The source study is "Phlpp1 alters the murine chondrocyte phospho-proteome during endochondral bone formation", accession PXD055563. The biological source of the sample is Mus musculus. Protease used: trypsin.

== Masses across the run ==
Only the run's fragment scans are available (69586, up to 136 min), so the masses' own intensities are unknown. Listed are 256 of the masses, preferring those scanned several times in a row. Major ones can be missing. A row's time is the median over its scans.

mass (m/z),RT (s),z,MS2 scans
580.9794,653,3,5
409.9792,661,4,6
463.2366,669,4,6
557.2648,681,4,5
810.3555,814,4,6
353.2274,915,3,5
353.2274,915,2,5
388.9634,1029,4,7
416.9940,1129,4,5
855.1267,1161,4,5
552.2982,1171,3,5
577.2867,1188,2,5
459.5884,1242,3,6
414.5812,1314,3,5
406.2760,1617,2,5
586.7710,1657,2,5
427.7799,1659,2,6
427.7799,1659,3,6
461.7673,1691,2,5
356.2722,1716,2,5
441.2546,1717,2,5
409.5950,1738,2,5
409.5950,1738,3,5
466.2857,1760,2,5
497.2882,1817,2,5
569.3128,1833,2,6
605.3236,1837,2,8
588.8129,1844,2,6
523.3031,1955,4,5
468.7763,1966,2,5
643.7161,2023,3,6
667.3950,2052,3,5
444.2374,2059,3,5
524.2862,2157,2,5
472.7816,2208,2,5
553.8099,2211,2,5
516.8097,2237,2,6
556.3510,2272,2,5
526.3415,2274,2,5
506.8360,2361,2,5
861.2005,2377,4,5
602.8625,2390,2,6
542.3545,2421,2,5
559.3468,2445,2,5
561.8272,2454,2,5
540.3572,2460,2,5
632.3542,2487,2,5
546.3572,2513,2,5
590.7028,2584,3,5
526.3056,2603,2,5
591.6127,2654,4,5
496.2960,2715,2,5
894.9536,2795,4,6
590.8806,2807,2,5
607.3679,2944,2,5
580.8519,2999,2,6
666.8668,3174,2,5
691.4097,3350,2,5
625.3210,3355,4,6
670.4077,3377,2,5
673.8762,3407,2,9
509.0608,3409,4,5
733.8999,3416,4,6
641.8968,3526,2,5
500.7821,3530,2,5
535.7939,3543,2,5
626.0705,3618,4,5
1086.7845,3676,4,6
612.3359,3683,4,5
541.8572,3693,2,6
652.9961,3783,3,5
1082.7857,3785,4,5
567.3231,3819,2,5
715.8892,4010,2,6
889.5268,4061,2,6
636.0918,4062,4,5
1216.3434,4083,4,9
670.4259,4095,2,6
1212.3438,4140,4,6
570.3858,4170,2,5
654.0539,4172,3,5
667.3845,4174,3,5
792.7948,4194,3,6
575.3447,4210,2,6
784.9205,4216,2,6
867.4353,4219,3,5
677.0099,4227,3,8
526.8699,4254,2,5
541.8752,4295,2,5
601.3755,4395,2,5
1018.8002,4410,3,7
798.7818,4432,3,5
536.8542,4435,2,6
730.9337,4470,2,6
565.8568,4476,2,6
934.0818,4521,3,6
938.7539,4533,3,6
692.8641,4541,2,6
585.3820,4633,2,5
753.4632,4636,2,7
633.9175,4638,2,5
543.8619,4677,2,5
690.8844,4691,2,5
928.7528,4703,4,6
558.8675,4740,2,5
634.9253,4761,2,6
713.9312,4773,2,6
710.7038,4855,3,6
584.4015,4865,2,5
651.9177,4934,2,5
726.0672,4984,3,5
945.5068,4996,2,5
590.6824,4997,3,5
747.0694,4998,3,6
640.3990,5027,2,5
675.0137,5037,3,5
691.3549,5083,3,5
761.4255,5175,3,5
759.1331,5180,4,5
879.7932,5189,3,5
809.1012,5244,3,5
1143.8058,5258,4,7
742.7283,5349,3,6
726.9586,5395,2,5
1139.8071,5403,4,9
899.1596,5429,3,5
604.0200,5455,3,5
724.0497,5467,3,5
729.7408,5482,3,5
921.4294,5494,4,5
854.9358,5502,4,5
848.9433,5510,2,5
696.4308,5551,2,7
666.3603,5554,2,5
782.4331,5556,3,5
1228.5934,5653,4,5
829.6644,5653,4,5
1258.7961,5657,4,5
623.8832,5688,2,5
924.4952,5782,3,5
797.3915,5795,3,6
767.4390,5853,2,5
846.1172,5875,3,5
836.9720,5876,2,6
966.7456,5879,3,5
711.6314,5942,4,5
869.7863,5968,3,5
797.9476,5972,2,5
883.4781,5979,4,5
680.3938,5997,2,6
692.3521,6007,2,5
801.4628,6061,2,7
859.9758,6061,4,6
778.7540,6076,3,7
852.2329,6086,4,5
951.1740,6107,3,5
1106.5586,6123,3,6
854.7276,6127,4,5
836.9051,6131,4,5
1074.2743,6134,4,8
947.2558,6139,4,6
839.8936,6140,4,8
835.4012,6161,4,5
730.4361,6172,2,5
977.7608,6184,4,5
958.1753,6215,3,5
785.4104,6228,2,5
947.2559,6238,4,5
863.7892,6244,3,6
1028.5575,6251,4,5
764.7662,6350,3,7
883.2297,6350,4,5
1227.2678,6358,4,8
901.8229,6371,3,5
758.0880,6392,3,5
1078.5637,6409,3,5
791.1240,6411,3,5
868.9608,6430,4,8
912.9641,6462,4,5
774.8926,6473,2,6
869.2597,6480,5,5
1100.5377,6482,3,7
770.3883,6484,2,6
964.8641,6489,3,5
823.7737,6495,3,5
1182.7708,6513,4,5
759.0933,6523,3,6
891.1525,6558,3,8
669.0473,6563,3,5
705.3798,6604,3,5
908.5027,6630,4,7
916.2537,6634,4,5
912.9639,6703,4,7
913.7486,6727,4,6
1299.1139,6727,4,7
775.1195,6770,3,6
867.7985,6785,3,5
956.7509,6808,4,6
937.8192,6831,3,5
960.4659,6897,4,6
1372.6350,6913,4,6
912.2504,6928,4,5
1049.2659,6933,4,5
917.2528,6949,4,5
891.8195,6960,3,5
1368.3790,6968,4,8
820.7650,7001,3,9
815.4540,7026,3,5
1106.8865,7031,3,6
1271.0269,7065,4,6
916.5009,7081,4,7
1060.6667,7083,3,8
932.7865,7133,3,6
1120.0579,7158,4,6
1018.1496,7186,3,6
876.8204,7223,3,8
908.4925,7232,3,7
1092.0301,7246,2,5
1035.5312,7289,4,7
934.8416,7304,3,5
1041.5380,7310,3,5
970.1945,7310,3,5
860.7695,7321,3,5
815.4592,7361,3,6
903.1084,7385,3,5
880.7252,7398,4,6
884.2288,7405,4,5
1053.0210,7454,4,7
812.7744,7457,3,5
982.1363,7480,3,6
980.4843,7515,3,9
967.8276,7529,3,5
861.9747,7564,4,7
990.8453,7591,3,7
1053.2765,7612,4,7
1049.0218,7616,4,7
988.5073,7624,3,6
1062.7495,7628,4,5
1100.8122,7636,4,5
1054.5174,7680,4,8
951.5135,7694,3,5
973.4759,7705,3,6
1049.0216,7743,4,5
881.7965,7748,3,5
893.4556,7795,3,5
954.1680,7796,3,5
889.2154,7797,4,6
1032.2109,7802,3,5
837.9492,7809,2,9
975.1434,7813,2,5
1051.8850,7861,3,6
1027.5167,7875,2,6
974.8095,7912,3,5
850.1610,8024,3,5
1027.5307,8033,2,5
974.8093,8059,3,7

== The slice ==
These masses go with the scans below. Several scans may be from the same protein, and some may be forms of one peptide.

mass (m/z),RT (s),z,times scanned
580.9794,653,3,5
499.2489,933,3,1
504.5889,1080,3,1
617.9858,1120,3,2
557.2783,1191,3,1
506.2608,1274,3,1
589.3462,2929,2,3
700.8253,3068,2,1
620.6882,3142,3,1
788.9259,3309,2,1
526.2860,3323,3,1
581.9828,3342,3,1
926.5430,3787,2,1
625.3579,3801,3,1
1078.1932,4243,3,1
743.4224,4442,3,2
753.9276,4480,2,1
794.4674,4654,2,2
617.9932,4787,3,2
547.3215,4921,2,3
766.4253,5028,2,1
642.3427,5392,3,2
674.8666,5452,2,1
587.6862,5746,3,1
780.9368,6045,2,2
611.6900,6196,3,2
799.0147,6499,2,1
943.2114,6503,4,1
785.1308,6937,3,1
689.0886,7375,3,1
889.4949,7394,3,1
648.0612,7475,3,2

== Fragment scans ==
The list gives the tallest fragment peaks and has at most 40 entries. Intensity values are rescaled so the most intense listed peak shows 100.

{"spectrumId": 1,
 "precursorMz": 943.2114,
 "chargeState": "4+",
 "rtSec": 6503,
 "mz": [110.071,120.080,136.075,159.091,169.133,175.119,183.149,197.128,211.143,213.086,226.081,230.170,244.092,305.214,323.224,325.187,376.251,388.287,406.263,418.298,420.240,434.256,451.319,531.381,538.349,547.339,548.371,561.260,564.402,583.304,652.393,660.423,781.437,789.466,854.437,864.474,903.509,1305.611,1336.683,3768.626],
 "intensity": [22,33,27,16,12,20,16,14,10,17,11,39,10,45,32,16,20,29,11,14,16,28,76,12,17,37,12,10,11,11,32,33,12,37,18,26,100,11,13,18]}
Marked peaks: y1 +K(+304.21) 451.319 | y2 +S 538.349 | y3 +N 652.393 | y4 +E 781.437 | b1 +(+304.21)-E 434.256 | b2 +L 547.339 | b3 +L 660.423 | b4 +E 789.466 | b5 +N 903.509 | y5-CH4SO 864.474 | a1 406.263 | internal-PV-CO 169.133 | internal-PI-CO 183.149 | internal-PV 197.128 | internal-PI 211.143 | internal-EN-H2O 226.081 | internal-EN 244.092 | internal-PVQ 325.187 | imm. F 120.080 | imm. Y 136.075 | cleaved tag 305.214
Leading candidate: (+304.21)-ELLENPVQPINDM(+15.99)SYFGC(+57.02)LDSVM(+15.99)ENSK(+304.21)
Probability: 90%

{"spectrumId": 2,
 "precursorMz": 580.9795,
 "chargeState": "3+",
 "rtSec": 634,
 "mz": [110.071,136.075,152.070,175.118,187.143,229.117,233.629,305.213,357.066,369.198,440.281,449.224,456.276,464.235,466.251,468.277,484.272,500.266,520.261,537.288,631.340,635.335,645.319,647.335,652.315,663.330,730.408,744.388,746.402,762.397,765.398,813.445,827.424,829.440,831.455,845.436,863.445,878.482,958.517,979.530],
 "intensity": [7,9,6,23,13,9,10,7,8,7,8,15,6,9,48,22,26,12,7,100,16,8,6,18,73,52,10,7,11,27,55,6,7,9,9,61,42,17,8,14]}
Marked peaks: -
Leading candidate: no confident match

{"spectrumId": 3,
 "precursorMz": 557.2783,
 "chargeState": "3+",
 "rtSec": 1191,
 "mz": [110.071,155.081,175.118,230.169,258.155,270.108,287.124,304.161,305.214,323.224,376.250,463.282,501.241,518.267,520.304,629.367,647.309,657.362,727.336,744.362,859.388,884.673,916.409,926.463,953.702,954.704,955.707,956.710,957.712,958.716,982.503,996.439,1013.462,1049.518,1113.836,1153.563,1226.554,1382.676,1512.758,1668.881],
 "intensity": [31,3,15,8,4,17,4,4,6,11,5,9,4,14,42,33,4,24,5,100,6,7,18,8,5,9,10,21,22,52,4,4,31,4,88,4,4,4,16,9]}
Marked peaks: y1 +R 175.118 | y4 +SQQ 518.267 | y5 +E 647.309 | y6 +P 744.362 | y7 +D 859.388 | y8 +G 916.409 | y9 +P 1013.462 | b1 +(+304.21)-A 376.250 | b2 +S 463.282 | b3 +G 520.304 | b4 +H 657.362 | b7 +PGD 926.463 | y4-NH3 501.241 | y6-NH3 727.336 | y9-NH3 996.439 | a4 629.367 | internal-PG 155.081 | internal-PGD 270.108 | imm. H 110.071 | cleaved tag 305.214
Leading candidate: (+304.21)-ASGHPGDPESQQR
Probability: 99%

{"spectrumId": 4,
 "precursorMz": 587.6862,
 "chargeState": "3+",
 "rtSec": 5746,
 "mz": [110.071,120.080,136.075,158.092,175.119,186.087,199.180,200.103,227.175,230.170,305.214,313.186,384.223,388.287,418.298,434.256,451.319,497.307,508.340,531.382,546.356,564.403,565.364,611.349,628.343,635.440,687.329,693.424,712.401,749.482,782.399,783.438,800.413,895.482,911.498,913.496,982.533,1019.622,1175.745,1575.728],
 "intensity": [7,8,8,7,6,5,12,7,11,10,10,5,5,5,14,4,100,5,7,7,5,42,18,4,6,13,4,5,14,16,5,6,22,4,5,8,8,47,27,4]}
Marked peaks: y1 +K(+304.21) 451.319 | y2 +I 564.403 | y3 +A 635.440 | y4 +N 749.482 | b2 +IL 227.175 | b5 +AQA 497.307 | b8 +TSD 800.413 | b9 +L 913.496 | b8-H2O 782.399 | b9-H2O 895.482 | a2 199.180 | internal-NA-CO 158.092 | internal-NA 186.087 | internal-AQ 200.103 | internal-LAQ 313.186 | internal-LAQA 384.223 | cleaved tag 305.214
Leading candidate: ILAQATSDLVNAIK(+304.21)
Probability: 99%

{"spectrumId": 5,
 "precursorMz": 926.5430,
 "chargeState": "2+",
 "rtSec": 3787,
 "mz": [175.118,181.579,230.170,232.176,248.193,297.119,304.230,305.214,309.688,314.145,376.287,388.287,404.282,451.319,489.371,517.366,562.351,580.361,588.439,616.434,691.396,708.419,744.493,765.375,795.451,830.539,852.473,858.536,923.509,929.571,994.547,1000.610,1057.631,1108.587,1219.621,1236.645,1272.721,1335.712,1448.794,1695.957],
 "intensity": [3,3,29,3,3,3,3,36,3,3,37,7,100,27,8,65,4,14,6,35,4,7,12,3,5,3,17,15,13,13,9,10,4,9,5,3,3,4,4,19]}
Marked peaks: y1 +K(+304.21) 451.319 | y2 +E 580.361 | y3 +Q 708.419 | y4 +S 795.451 | y5 +G 852.473 | y6 +A 923.509 | y7 +A 994.547 | y8 +N 1108.587 | y9 +Q 1236.645 | y10 +V 1335.712 | y11 +L 1448.794 | b1 +(+304.21)-V 404.282 | b2 +L 517.366 | b3 +V 616.434 | b4 +Q 744.493 | b5 +N 858.536 | b6 +A 929.571 | b7 +A 1000.610 | b8 +G 1057.631 | b10 +SQ 1272.721 | y2-H2O 562.351 | y3-NH3 691.396 | y9-NH3 1219.621 | a1 376.287 | a2 489.371 | a3 588.439 | a5 830.539 | internal-QNA 314.145 | cleaved tag 305.214
Leading candidate: (+304.21)-VLVQNAAGSQEK(+304.21)
Probability: 99%

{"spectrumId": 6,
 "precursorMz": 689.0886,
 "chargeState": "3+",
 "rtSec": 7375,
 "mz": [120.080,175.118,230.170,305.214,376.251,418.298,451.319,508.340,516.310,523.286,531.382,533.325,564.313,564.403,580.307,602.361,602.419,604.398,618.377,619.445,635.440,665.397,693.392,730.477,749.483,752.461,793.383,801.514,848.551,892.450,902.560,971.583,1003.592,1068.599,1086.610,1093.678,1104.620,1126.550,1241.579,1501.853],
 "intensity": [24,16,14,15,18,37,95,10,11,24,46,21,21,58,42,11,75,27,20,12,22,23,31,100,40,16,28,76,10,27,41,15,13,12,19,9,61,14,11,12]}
Against scan 4, the neutral mass is about 304.21 Da heavier. Shared peaks include scan 4's y1, y2, y3 and y4. Moved by the same mass: that scan's b2 to 531.382, b5 to 801.514, b8 to 1104.620.
Marked peaks: y1 +K(+304.21) 451.319 | y2 +I 564.403 | y3 +A 635.440 | y4 +N 749.483 | y5 +V 848.551 | b1 +(+304.21)-I 418.298 | b2 +L 531.382 | b3 +A 602.419 | b4 +Q 730.477 | b5 +A 801.514 | b6 +T 902.560 | b8 +SD 1104.620 | b12 1501.853 | b7-H2O 971.583 | b8-H2O 1086.610 | cleaved tag 305.214
Leading candidate: (+304.21)-ILAQATSDLVNAIK(+304.21)
Probability: 99%

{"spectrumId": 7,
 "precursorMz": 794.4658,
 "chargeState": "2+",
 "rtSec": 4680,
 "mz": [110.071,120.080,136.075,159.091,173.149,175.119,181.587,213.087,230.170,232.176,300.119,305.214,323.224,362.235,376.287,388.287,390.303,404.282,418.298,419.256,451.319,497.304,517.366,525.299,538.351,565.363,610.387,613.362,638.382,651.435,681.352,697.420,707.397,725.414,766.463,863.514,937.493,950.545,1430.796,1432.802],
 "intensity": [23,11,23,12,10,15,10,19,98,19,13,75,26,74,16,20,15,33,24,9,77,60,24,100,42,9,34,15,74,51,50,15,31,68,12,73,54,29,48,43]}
Marked peaks: y1 +K(+304.21) 451.319 | y2 +S 538.351 | y3 +L 651.435 | y4 +D 766.463 | y5 +P 863.514 | y6 +S 950.545 | b1 +(+304.21)-G 362.235 | b2 +Y 525.299 | b3 +L 638.382 | b4 +S 725.414 | b6 +PD 937.493 | b4-H2O 707.397 | a2 497.304 | a3 610.387 | a4 697.420 | internal-PD 213.087 | internal-SPD 300.119 | imm. Y 136.075 | cleaved tag 305.214
Leading candidate: (+304.21)-GYLSPDLSK(+304.21)
Probability: 99%

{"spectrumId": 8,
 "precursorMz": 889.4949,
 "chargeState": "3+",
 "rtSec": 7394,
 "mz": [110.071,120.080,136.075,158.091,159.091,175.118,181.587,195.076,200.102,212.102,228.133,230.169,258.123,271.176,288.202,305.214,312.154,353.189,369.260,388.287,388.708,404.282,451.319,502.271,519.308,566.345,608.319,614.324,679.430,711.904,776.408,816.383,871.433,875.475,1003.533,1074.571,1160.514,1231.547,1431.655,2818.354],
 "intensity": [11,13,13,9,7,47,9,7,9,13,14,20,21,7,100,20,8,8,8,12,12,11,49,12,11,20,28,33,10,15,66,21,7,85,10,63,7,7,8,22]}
Marked peaks: y1 +K(+304.21) 451.319 | y2 +D 566.345 | y3 +L 679.430 | b3 +(+304.21)-TSD 608.319 | b5 +PA 776.408 | b6 +V 875.475 | b7 +Q 1003.533 | b8 +A 1074.571 | cleaved tag 305.214
Leading candidate: (+304.21)-TSDPAVQAIVLDTASDVLDK(+304.21)
Probability: 90%

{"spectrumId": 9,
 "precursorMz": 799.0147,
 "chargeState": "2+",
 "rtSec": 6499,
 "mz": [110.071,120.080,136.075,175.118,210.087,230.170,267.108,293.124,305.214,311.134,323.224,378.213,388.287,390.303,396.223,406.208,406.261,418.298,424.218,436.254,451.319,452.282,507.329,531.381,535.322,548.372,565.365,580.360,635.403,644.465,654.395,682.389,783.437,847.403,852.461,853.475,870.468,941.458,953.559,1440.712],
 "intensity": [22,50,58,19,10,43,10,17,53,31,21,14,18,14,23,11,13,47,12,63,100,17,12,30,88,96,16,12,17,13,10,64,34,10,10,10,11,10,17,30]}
Marked peaks: y1 +K(+304.21) 451.319 | y2 +E 580.360 | y5 +PIY 953.559 | b1 +(+304.21)-L 418.298 | b2 +I 531.381 | b3 +I 644.465 | a1 390.303 | imm. Y 136.075 | cleaved tag 305.214
Leading candidate: (+304.21)-LIIPIYEK(+304.21)
Probability: 55%

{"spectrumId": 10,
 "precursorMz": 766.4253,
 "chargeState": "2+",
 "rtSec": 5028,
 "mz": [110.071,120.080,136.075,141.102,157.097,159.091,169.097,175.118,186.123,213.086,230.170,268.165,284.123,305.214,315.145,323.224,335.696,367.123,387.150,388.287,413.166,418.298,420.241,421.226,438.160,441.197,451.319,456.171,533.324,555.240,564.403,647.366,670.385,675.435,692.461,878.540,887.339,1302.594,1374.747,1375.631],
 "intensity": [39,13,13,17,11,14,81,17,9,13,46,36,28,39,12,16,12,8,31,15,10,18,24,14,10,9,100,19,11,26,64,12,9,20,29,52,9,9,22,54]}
Marked peaks: y1 +K(+304.21) 451.319 | y2 +L 564.403 | y3 +Q 692.461 | y4 +W 878.540 | b2 +VG 157.097 | b4 +DD 387.150 | b6 +PA 555.240 | y3-NH3 675.435 | internal-PAV 268.165 | internal-DPA 284.123 | imm. W 159.091 | cleaved tag 305.214
Leading candidate: VGDDPAVWQLK(+304.21)
Probability: 99%

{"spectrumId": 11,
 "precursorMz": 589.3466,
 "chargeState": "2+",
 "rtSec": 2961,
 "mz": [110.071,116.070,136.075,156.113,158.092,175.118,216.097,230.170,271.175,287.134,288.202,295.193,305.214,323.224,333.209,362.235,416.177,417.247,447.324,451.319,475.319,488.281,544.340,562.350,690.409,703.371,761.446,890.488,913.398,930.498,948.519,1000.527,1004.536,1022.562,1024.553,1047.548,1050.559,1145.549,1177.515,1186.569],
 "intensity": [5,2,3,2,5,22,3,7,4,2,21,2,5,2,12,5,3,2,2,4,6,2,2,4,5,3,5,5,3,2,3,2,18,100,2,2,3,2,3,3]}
Marked peaks: y1 +R 175.118 | y2 +I 288.202 | y3 +E 417.247 | y4 +A 488.281 | y6 +SQ 703.371 | b1 +(+304.21)-G 362.235 | b2 +I 475.319 | b3 +S 562.350 | b4 +Q 690.409 | b5 +A 761.446 | b6 +E 890.488 | y1-NH3 158.092 | y2-NH3 271.175 | b3-H2O 544.340 | a2 447.324 | internal-SQA 287.134 | internal-SQAE 416.177 | cleaved tag 305.214
Leading candidate: (+304.21)-GISQAEIR
Probability: 99%

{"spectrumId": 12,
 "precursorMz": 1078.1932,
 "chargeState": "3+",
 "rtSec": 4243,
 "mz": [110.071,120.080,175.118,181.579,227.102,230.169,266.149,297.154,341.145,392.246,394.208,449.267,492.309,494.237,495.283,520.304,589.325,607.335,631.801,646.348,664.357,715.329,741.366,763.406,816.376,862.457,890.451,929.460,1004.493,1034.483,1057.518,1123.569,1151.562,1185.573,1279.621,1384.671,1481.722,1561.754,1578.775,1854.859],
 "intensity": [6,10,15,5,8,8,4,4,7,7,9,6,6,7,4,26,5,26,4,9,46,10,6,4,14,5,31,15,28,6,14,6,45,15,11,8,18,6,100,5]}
Marked peaks: y1 +R 175.118 | y6 715.329 | y7 +T 816.376 | y8 +I 929.460 | y9 +Q 1057.518 | y10 +Q 1185.573 | y12 +AQ 1384.671 | y13 +P 1481.722 | y13++ 741.366 | y14 +P 1578.775 | b1 +(+304.21)-S 392.246 | b2 +G 449.267 | b3 +A 520.304 | b4 +S 607.335 | b5 +G 664.357 | b7 +PE 890.451 | b8 +N 1004.493 | b9 +F 1151.562 | b10 +Q 1279.621 | y14-NH3 1561.754 | b4-H2O 589.325 | b5-H2O 646.348 | a3 492.309 | a7 862.457 | a9 1123.569 | internal-PE 227.102 | internal-PPA 266.149 | internal-PAQ 297.154 | internal-PEN 341.145 | internal-PPAQ 394.208 | imm. H 110.071 | imm. F 120.080
Leading candidate: (+304.21)-SGASGPENFQVGSMPPAQQQITSGQMHR with an M+1 precursor
Probability: 99%

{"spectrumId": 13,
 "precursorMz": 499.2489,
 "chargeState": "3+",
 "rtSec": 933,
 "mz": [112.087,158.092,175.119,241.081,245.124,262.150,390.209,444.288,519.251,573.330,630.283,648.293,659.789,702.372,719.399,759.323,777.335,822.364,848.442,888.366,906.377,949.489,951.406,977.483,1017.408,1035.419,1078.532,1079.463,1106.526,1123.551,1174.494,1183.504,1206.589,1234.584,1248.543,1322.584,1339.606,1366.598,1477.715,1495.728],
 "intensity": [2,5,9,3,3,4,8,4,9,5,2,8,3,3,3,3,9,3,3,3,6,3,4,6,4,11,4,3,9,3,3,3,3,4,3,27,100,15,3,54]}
Marked peaks: y1 +R 175.119 | y2 +S 262.150 | y3 +Q 390.209 | y4 +E 519.251 | y5 +E 648.293 | y6 +E 777.335 | y7 +E 906.377 | y8 +E 1035.419 | b3 +(+304.21)-REE 719.399 | b4 +E 848.442 | b5 +E 977.483 | b6 +E 1106.526 | b7 +Q 1234.584 | y1-NH3 158.092 | y2-NH3 245.124 | y5-H2O 630.283 | y6-H2O 759.323 | y7-H2O 888.366 | y8-H2O 1017.408 | b2-NH3 573.330 | b3-NH3 702.372 | a5 949.489 | a6 1078.532 | a7 1206.589 | p 1495.728 | imm. R-NH3 112.087
Leading candidate: (+304.21)-REEEEEQSR
Probability: 99%

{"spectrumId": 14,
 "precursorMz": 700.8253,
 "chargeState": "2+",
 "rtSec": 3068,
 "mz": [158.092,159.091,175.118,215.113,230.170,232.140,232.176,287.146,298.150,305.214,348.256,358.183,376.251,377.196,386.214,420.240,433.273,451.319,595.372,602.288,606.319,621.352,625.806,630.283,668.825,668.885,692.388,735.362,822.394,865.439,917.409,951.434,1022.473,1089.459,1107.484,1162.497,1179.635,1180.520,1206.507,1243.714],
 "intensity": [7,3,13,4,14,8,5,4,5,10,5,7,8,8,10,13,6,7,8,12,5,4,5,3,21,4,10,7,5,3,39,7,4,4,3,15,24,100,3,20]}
Marked peaks: y1 +R 175.118 | y2 +G 232.140 | b1 +(+304.21)-D 420.240 | b2 +W 606.319 | b3 +E 735.362 | b4 +S 822.394 | b5 +E 951.434 | b6 +A 1022.473 | y1-NH3 158.092 | y2-NH3 215.113 | y4-CH4SO 386.214 | y6-CH4SO 602.288 | y8-CH4SO 917.409 | p-CH4SO++ 668.825 | imm. W 159.091 | cleaved tag 305.214
Leading candidate: (+304.21)-DWESEAM(+15.99)GR
Probability: 99%

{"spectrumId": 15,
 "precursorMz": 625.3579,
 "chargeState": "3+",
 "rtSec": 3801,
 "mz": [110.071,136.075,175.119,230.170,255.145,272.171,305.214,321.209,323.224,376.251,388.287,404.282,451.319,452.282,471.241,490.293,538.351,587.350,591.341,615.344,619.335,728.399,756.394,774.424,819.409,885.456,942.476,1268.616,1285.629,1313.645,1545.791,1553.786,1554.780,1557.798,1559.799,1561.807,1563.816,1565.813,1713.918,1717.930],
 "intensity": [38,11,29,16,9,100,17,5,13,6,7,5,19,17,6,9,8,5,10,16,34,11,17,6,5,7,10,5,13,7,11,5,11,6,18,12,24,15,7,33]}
Marked peaks: y1 +K(+304.21) 451.319 | b1 +(+304.21)-V 404.282 | cleaved tag 305.214
Leading candidate: (+304.21)-VLVQNAAGSQEK(+304.21) + a sodium ion in place of a proton (+21.982 Da) (site open)
Probability: 30%

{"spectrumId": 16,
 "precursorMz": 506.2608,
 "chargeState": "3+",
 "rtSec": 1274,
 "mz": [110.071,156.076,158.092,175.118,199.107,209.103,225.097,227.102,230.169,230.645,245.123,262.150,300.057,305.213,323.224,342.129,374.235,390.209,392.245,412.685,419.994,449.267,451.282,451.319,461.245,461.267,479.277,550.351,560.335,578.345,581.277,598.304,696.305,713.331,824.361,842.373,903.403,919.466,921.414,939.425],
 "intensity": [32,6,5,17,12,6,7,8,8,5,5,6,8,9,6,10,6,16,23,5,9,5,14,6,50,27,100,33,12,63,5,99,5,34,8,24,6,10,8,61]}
Marked peaks: y1 +R 175.118 | y2 +S 262.150 | y3 +Q 390.209 | y4 +A 461.245 | y5 +H 598.304 | y6 +N(+0.98) 713.331 | y7 +E 842.373 | y8 +P 939.425 | b1 +(+304.21)-S 392.245 | b2 +S 479.277 | b3 +V 578.345 | b6 +PEN(+0.98) 919.466 | y1-NH3 158.092 | y2-NH3 245.123 | y5-NH3 581.277 | y6-NH3 696.305 | y7-H2O 824.361 | y7-H2O++ 412.685 | y8-H2O 921.414 | b2-H2O 461.267 | b3-H2O 560.335 | a2 451.282 | a3 550.351 | internal-PE-CO 199.107 | internal-HA 209.103 | internal-PE 227.102 | internal-PEN(+0.98) 342.129 | imm. H 110.071 | cleaved tag 305.213
Leading candidate: (+304.21)-SSVPEN(+0.98)HAQSR
Probability: 99%

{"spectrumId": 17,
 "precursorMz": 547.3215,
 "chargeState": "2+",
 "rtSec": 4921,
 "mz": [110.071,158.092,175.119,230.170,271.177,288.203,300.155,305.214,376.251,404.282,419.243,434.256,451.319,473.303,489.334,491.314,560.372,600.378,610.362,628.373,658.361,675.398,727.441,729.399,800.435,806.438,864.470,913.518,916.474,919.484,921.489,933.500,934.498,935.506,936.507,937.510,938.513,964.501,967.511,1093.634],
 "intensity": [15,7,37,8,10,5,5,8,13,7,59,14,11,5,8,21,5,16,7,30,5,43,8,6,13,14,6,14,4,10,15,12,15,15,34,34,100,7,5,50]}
Marked peaks: y1 +R 175.119 | y2 +L 288.203 | y3 +M 419.243 | b1 +(+304.21)-A 376.251 | b2 +I 489.334 | b3 +A 560.372 | b4 +D 675.398 | b5 +M 806.438 | y1-NH3 158.092 | y2-NH3 271.177 | p 1093.634 | internal-IAD 300.155 | cleaved tag 305.214
Leading candidate: (+304.21)-AIADMLR
Probability: 99%
Looks chimeric with: (+304.21)-VSHVLAALQAGNR, charge 3, m/z 547.32; its peaks: b2 491.314 | b3 628.373 | y6 658.361 | b4 727.441 | y7 729.399 | y8 800.435 | y9 913.518

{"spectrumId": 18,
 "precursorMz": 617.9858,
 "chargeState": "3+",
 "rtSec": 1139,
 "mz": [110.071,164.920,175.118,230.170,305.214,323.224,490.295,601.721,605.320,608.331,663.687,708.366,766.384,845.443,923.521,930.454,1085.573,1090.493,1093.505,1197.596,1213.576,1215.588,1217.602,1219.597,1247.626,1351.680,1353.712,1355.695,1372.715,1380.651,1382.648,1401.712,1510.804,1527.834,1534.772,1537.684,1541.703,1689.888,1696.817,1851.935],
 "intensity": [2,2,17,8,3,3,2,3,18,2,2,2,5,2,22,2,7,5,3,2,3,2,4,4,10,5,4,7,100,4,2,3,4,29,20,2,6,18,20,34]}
Marked peaks: -
Leading candidate: no reliable match

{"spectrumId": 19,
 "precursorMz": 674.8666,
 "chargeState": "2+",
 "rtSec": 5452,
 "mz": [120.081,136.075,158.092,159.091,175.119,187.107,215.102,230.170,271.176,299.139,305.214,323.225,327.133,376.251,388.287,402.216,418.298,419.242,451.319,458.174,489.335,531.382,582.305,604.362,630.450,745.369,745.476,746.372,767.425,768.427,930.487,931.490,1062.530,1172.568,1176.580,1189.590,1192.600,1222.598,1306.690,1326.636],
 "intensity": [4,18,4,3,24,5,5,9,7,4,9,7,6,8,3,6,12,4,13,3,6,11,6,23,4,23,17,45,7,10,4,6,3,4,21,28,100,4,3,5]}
Marked peaks: y1 +R 175.119 | y3 +ML 419.242 | y4 +Y 582.305 | y5 +Y 745.369 | b1 +(+304.21)-A 376.251 | b2 +L 489.335 | b3 +D 604.362 | b4 +Y 767.425 | b5 +Y 930.487 | y1-NH3 158.092 | y2-NH3 271.176 | y3-NH3 402.216 | internal-YYM 458.174 | imm. Y 136.075 | cleaved tag 305.214
Leading candidate: (+304.21)-ALDYYMLR
Probability: 99%

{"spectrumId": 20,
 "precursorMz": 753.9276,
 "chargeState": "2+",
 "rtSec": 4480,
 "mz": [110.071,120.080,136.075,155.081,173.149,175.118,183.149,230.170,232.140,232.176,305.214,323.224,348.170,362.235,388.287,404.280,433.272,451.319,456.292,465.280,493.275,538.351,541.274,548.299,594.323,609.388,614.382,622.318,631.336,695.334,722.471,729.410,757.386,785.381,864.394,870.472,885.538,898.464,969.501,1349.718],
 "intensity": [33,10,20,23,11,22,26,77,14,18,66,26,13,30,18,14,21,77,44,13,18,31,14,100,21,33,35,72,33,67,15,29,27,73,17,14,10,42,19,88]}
Marked peaks: y1 +K(+304.21) 451.319 | y2 +S 538.351 | y3 +A 609.388 | y4 +L 722.471 | y5 +Y 885.538 | b1 +(+304.21)-G 362.235 | b2 +M 493.275 | b3 +E 622.318 | b4 +Y 785.381 | b5 +L 898.464 | b6 +A 969.501 | a2 465.280 | a3 594.323 | a4 757.386 | a5 870.472 | imm. Y 136.075 | cleaved tag 305.214
Leading candidate: (+304.21)-GMEYLASK(+304.21)
Probability: 99%

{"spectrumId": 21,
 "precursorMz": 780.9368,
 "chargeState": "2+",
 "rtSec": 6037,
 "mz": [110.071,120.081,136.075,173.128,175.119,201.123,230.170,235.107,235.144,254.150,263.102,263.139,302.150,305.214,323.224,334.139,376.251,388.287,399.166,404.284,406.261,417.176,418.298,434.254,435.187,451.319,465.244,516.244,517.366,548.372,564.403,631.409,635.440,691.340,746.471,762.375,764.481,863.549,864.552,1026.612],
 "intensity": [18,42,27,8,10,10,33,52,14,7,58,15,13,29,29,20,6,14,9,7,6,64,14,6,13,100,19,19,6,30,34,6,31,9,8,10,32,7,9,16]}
Marked peaks: -
Leading candidate: unassigned

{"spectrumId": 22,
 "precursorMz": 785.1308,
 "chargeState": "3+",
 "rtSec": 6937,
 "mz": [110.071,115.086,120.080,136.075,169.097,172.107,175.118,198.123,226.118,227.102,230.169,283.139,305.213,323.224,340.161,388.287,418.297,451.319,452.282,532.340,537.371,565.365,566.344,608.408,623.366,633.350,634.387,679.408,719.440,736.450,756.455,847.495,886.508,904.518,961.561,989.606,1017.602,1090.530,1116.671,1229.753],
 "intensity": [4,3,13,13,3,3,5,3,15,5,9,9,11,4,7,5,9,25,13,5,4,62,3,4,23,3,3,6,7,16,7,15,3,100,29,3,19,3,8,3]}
Marked peaks: y1 +K(+304.21) 451.319 | y2 +D 566.344 | y3 +G 623.366 | y4 +I 736.450 | y6 +PQ 961.561 | b1 +(+304.21)-F 452.282 | b2 +L 565.365 | b4 +PG 719.440 | b5 +Q 847.495 | b6 +G 904.518 | b7 +L 1017.602 | b8 +V 1116.671 | b9 +L 1229.753 | b6-H2O 886.508 | a2 537.371 | a7 989.606 | internal-PQ-CO 198.123 | internal-PQ 226.118 | internal-PGQ 283.139 | internal-PGQG 340.161 | imm. F 120.080 | imm. Y 136.075 | cleaved tag 305.213
Leading candidate: (+304.21)-FLPGQGLVLYPQIGDK(+304.21)
Probability: 99%

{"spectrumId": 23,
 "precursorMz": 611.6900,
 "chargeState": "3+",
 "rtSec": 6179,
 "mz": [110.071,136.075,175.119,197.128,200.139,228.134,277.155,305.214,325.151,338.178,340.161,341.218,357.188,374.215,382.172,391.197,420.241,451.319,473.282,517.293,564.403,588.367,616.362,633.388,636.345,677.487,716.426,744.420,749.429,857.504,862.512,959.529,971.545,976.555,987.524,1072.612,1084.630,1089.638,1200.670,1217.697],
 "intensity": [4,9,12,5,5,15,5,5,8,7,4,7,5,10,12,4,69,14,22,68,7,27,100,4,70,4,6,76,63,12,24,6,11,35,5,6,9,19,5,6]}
Marked peaks: y1 +R 175.119 | y3 +QA 374.215 | y4 +V 473.282 | y5 +Y 636.345 | y6 +L 749.429 | y7 +L 862.512 | y8 +N 976.555 | y9 +L 1089.638 | y10 +Q 1217.697 | b1 +(+304.21)-D 420.241 | b2 +P 517.293 | b3 +V 616.362 | b4 +Q 744.420 | b5 +L 857.504 | b6 +N 971.545 | b7 +L 1084.630 | y3-NH3 357.188 | y8-NH3 959.529 | y9-NH3 1072.612 | y10-NH3 1200.670 | a3 588.367 | a4 716.426 | internal-PV 197.128 | internal-VQ-CO 200.139 | internal-VQ 228.134 | internal-LY 277.155 | internal-VQL 341.218 | internal-YVQ 391.197 | imm. Y 136.075 | cleaved tag 305.214
Leading candidate: (+304.21)-DPVQLNLLYVQAR
Probability: 99%

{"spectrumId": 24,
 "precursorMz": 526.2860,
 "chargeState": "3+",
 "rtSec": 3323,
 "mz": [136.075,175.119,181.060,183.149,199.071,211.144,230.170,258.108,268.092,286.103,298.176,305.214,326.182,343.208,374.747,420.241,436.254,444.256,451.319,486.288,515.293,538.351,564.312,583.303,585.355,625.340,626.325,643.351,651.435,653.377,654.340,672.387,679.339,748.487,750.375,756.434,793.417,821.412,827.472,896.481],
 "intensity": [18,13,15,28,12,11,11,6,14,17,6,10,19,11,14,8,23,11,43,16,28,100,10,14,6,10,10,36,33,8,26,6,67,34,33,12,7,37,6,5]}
Marked peaks: y1 +R 175.119 | y3 +PA 343.208 | y4 +T 444.256 | y5 +A 515.293 | y6 +Q 643.351 | y7 +I 756.434 | y8 +A 827.472 | b1 +(+304.21)-M 436.254 | b2 +Q 564.312 | b3 +D 679.339 | b4 +A 750.375 | b5 +A 821.412 | y3-NH3 326.182 | y6-H2O 625.340 | y6-NH3 626.325 | a5 793.417 | internal-DAA 258.108 | cleaved tag 305.214
Leading candidate: (+304.21)-MQDAAIQATPAR
Probability: 99%

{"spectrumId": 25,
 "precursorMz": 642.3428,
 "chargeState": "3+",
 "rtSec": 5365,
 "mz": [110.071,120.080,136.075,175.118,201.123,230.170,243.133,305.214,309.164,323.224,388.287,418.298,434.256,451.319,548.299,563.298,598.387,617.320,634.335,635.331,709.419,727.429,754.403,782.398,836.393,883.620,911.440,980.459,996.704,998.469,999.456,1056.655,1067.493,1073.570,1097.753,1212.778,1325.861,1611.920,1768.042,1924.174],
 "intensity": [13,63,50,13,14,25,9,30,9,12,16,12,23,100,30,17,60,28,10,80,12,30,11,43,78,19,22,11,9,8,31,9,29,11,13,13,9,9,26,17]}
Marked peaks: y1 +K(+304.21) 451.319 | y2 +F 598.387 | y3 +E 727.429 | b1 +(+304.21)-E 434.256 | b2 +N 548.299 | b3 +S 635.331 | b4 +F 782.398 | b5 +E 911.440 | b6 +S 998.469 | y3-H2O 709.419 | b3-H2O 617.320 | b6-H2O 980.459 | b7-H2O 1067.493 | a4 754.403 | internal-SL 201.123 | internal-LE 243.133 | imm. F 120.080 | cleaved tag 305.214
Leading candidate: (+304.21)-ENSFESSLEFK(+304.21)
Probability: 99%

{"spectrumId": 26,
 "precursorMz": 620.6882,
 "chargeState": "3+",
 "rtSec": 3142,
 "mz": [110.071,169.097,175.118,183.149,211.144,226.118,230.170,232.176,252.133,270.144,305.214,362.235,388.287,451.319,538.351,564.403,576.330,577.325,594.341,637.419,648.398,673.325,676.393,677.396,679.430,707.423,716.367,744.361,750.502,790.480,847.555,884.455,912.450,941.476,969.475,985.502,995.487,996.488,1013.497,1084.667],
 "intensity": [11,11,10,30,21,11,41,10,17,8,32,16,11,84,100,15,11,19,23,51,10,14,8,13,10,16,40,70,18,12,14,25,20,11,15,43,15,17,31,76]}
Marked peaks: y1 +K(+304.21) 451.319 | y2 +S 538.351 | y3 +V 637.419 | y4 +L 750.502 | y5 +P 847.555 | b6 673.325 | b7 +A 744.361 | b9 +PA 912.450 | b10 +T 1013.497 | b10-H2O 995.487 | a7 716.367 | a9 884.455 | a10 985.502 | internal-AP 169.097 | internal-PL-CO 183.149 | internal-PL 211.144 | internal-PAT-H2O 252.133 | internal-PAT 270.144 | cleaved tag 305.214 | b10-H2O M+1 996.488
Leading candidate: REQTASAPATPLVSK(+304.21)
Probability: 99%

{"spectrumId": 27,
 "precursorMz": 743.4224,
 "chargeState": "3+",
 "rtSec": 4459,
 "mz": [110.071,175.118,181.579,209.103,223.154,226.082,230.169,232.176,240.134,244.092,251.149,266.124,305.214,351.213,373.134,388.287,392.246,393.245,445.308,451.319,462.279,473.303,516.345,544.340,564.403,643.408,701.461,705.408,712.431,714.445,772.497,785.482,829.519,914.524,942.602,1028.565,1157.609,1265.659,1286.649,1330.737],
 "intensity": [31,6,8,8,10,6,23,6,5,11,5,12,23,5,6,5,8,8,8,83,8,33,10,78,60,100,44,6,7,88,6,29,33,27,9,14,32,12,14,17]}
Marked peaks: y1 +K(+304.21) 451.319 | y2 +I 564.403 | y3 +H 701.461 | y4 +A 772.497 | y5 +G 829.519 | y6 +I 942.602 | b2 +(+304.21)-PA 473.303 | b3 +A 544.340 | b4 +V 643.408 | b5 +A 714.445 | b6 +A 785.482 | b7 +E 914.524 | b8 +N 1028.565 | b9 +E 1157.609 | b10 +E 1286.649 | a2 445.308 | a3 516.345 | internal-AH 209.103 | internal-HI-CO 223.154 | internal-EN-H2O 226.082 | internal-EN 244.092 | internal-HI 251.149 | internal-GAH 266.124 | internal-ENE 373.134 | imm. H 110.071 | cleaved tag 305.214
Leading candidate: (+304.21)-PAAVAAENEEIGAHIK(+304.21)
Probability: 99%

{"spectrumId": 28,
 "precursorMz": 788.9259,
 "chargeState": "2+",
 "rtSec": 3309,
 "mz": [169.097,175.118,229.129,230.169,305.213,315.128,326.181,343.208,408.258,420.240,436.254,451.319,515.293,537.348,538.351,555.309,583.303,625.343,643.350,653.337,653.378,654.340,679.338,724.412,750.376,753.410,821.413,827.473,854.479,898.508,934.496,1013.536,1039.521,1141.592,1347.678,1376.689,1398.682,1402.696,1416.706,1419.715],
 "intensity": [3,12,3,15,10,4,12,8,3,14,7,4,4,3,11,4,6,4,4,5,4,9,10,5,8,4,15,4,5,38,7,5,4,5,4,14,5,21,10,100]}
The same neutral mass as scan 24, at another charge and at about the same time. Shared peaks include that scan's b3, b4, b5, y1, y3, y5, y6 and y8.
Marked peaks: y1 +R 175.118 | y3 +PA 343.208 | y5 +AT 515.293 | y6 +Q 643.350 | y8 +AI 827.473 | y9 +A 898.508 | y10 +D 1013.536 | y11 +Q 1141.592 | b1 +(+304.21)-M 436.254 | b3 +QD 679.338 | b4 +A 750.376 | b5 +A 821.413 | b6 +I 934.496 | y2-NH3 229.129 | y3-NH3 326.181 | y6-H2O 625.343 | a1 408.258 | internal-QDA 315.128 | cleaved tag 305.213
Leading candidate: (+304.21)-MQDAAIQATPAR
Probability: 99%

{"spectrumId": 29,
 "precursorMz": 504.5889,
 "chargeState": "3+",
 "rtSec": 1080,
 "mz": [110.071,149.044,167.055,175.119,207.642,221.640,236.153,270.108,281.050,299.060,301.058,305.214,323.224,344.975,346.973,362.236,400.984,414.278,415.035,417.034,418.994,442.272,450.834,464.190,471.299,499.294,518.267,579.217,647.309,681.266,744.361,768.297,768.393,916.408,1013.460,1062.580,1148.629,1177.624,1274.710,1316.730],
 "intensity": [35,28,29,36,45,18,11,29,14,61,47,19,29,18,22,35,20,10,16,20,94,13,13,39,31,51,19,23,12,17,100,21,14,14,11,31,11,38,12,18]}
Compared with scan 3, this peptide measures about 158.07 Da lighter. The peaks in common include that scan's y1, y4, y5, y6, y8 and y9. Shifted by that mass: scan 3's b3 to 362.236 (b1 here), b4 to 499.294 (b2 here), b7 to 768.393 (b5 here).
Marked peaks: y1 +R 175.119 | y4 +SQQ 518.267 | y5 +E 647.309 | y6 +P 744.361 | y8 +GD 916.408 | y9 +P 1013.460 | b1 +(+304.21)-G 362.236 | b2 +H 499.294 | b5 +PGD 768.393 | a2 471.299 | internal-PGD 270.108 | imm. H 110.071 | cleaved tag 305.214
Leading candidate: (+304.21)-GHPGDPESQQR
Probability: 99%

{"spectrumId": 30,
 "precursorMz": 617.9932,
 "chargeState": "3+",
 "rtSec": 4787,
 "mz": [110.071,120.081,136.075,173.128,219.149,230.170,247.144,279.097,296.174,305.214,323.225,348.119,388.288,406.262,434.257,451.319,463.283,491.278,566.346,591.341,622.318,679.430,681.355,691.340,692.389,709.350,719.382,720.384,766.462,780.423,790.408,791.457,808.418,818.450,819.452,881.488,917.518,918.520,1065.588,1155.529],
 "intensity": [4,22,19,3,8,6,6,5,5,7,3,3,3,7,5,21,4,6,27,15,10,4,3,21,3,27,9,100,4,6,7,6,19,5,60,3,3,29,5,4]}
Marked peaks: y1 +K(+304.21) 451.319 | y2 +D 566.346 | y3 +L 679.430 | y4 +S 766.462 | y5 +D 881.488 | y9++ 681.355 | b1 +(+304.21)-E 434.257 | b2 +G 491.278 | b3 +M 622.318 | b4 +S 709.350 | b5 +V 808.418 | b4-H2O 691.340 | b5-H2O 790.408 | b8-H2O 1155.529 | a1 406.262 | a2 463.283 | a5 780.423 | imm. Y 136.075 | cleaved tag 305.214
Leading candidate: (+304.21)-EGMSVYDSLDK(+304.21)
Probability: 99%

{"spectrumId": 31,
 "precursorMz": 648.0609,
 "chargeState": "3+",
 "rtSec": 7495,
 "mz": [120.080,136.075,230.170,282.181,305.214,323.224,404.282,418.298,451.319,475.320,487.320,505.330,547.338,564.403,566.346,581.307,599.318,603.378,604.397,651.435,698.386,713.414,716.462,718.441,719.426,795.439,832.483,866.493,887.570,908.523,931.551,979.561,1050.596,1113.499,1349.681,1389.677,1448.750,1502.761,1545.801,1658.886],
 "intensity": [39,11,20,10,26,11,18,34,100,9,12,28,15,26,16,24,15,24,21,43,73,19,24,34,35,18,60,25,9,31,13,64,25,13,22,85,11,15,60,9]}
Marked peaks: y1 +K(+304.21) 451.319 | y2 +D 566.346 | y3 +F 713.414 | b1 +(+304.21)-V 404.282 | b2 +A 475.320 | b3 +Q 603.378 | b4 +I 716.462 | imm. F 120.080 | cleaved tag 305.214
Leading candidate: (+304.21)-VAQILGIDIFDK(+304.21) with an M+2 precursor
Probability: 90%

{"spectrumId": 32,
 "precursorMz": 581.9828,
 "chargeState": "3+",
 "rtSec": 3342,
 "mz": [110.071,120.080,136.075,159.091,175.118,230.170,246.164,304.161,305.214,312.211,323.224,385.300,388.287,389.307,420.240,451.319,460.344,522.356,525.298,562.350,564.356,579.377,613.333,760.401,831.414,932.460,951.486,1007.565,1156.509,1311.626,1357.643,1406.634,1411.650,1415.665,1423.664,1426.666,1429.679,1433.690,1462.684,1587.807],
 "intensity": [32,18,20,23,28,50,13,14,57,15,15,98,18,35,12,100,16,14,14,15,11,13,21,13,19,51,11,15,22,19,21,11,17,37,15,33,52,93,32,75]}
Marked peaks: y1 +K(+304.21) 451.319 | y2 +Q 579.377 | y2-NH3 562.350 | b4-NH3 831.414 | imm. W 159.091 | cleaved tag 305.214
Leading candidate: (+304.21)-EREEMWQK(+304.21)
Probability: 90%

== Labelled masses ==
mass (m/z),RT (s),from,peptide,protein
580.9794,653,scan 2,unknown,-
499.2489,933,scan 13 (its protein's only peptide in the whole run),(+304.21)-REEEEEQSR,Znf318 (rests on one peptide)
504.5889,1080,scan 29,(+304.21)-GHPGDPESQQR,Tln1
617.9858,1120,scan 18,unknown,-
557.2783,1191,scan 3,(+304.21)-ASGHPGDPESQQR,Tln1
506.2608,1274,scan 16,(+304.21)-SSVPEN(+0.98)HAQSR,Srrm2
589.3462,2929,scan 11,(+304.21)-GISQAEIR,Gtf3c1
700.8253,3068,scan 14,(+304.21)-DWESEAM(+15.99)GR,Cobll1
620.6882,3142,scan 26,REQTASAPATPLVSK(+304.21),Cobll1
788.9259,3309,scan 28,(+304.21)-MQDAAIQATPAR,Cobll1
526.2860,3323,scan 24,(+304.21)-MQDAAIQATPAR,Cobll1
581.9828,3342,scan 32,(+304.21)-EREEMWQK(+304.21),Ppp2r5d
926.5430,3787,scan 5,(+304.21)-VLVQNAAGSQEK(+304.21),Tln1
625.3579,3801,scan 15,(+304.21)-VLVQNAAGSQEK(+304.21) with a sodium ion in place of a proton (+21.982 Da) (unlocalised) (only a guess),"Tln1, if the peptide is right"
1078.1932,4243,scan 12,(+304.21)-SGASGPENFQVGSMPPAQQQITSGQMHR with an M+1 precursor,Tln1
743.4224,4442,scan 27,(+304.21)-PAAVAAENEEIGAHIK(+304.21),Tln1
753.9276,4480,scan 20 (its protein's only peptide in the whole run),(+304.21)-GMEYLASK(+304.21),Fgfr1 (rests on one peptide)
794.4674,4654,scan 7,(+304.21)-GYLSPDLSK(+304.21),Araf (or a close relative)
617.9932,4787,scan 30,(+304.21)-EGMSVYDSLDK(+304.21),Araf
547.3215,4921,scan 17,(+304.21)-AIADMLR,Tln1
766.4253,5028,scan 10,VGDDPAVWQLK(+304.21),Tln1
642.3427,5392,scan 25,(+304.21)-ENSFESSLEFK(+304.21),Srrm2
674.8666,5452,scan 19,(+304.21)-ALDYYMLR,Tln1
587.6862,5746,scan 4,ILAQATSDLVNAIK(+304.21),Tln1
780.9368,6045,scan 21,unknown,-
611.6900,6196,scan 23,(+304.21)-DPVQLNLLYVQAR,Tln1 (or a close relative)
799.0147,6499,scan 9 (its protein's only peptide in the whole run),(+304.21)-LIIPIYEK(+304.21) (uncertain),"Dock9 (or a close relative), if the peptide is right (rests on one peptide)"
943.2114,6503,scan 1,(+304.21)-ELLENPVQPINDM(+15.99)SYFGC(+57.02)LDSVM(+15.99)ENSK(+304.21),Tln1
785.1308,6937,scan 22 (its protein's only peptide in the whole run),(+304.21)-FLPGQGLVLYPQIGDK(+304.21),Efnb2 (rests on one peptide)
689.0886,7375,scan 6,(+304.21)-ILAQATSDLVNAIK(+304.21),Tln1
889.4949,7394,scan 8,(+304.21)-TSDPAVQAIVLDTASDVLDK(+304.21),Tln1
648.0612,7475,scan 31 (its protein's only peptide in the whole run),(+304.21)-VAQILGIDIFDK(+304.21) with an M+2 precursor,Znf318 (rests on one peptide)

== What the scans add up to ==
- Scans 1, 3, 4, 5, 6, 8, 10, 12, 17, 19, 23, 27 and 29: 12 peptides of Talin-1 (Tln1, P26039). These scans cover residues 67-74, 208-220, 455-482, 828-841, 1142-1161, 1172-1184, 1375-1401, 1902-1917, 2032-2043, 2105-2115 and 2211-2217 of its 2541 residues. 1 of the peptides could also come from a close relative. Scan 15 may belong here too.
- Scans 7 and 30: 2 peptides of Serine/threonine-protein kinase A-Raf (Araf, P04627). These scans cover residues 37-47 and 523-531 of its 604 residues. 1 of the peptides could also come from a close relative.
- Scans 13 and 31: 2 peptides of Zinc finger protein 318 (Znf318, Q99PP2). These scans cover residues 359-367 and 999-1010 of its 2237 residues.
- Scans 14, 24, 26 and 28: 3 peptides of Cordon-bleu protein-like 1 (Cobll1, Q3UMF0). These scans cover residues 295-309, 683-694 and 830-838 of its 1273 residues.
- Scans 16 and 25: 2 peptides of Serine/arginine repetitive matrix protein 2 (Srrm2, Q8BTI8). These scans cover residues 1282-1292 and 2122-2132 of its 2703 residues.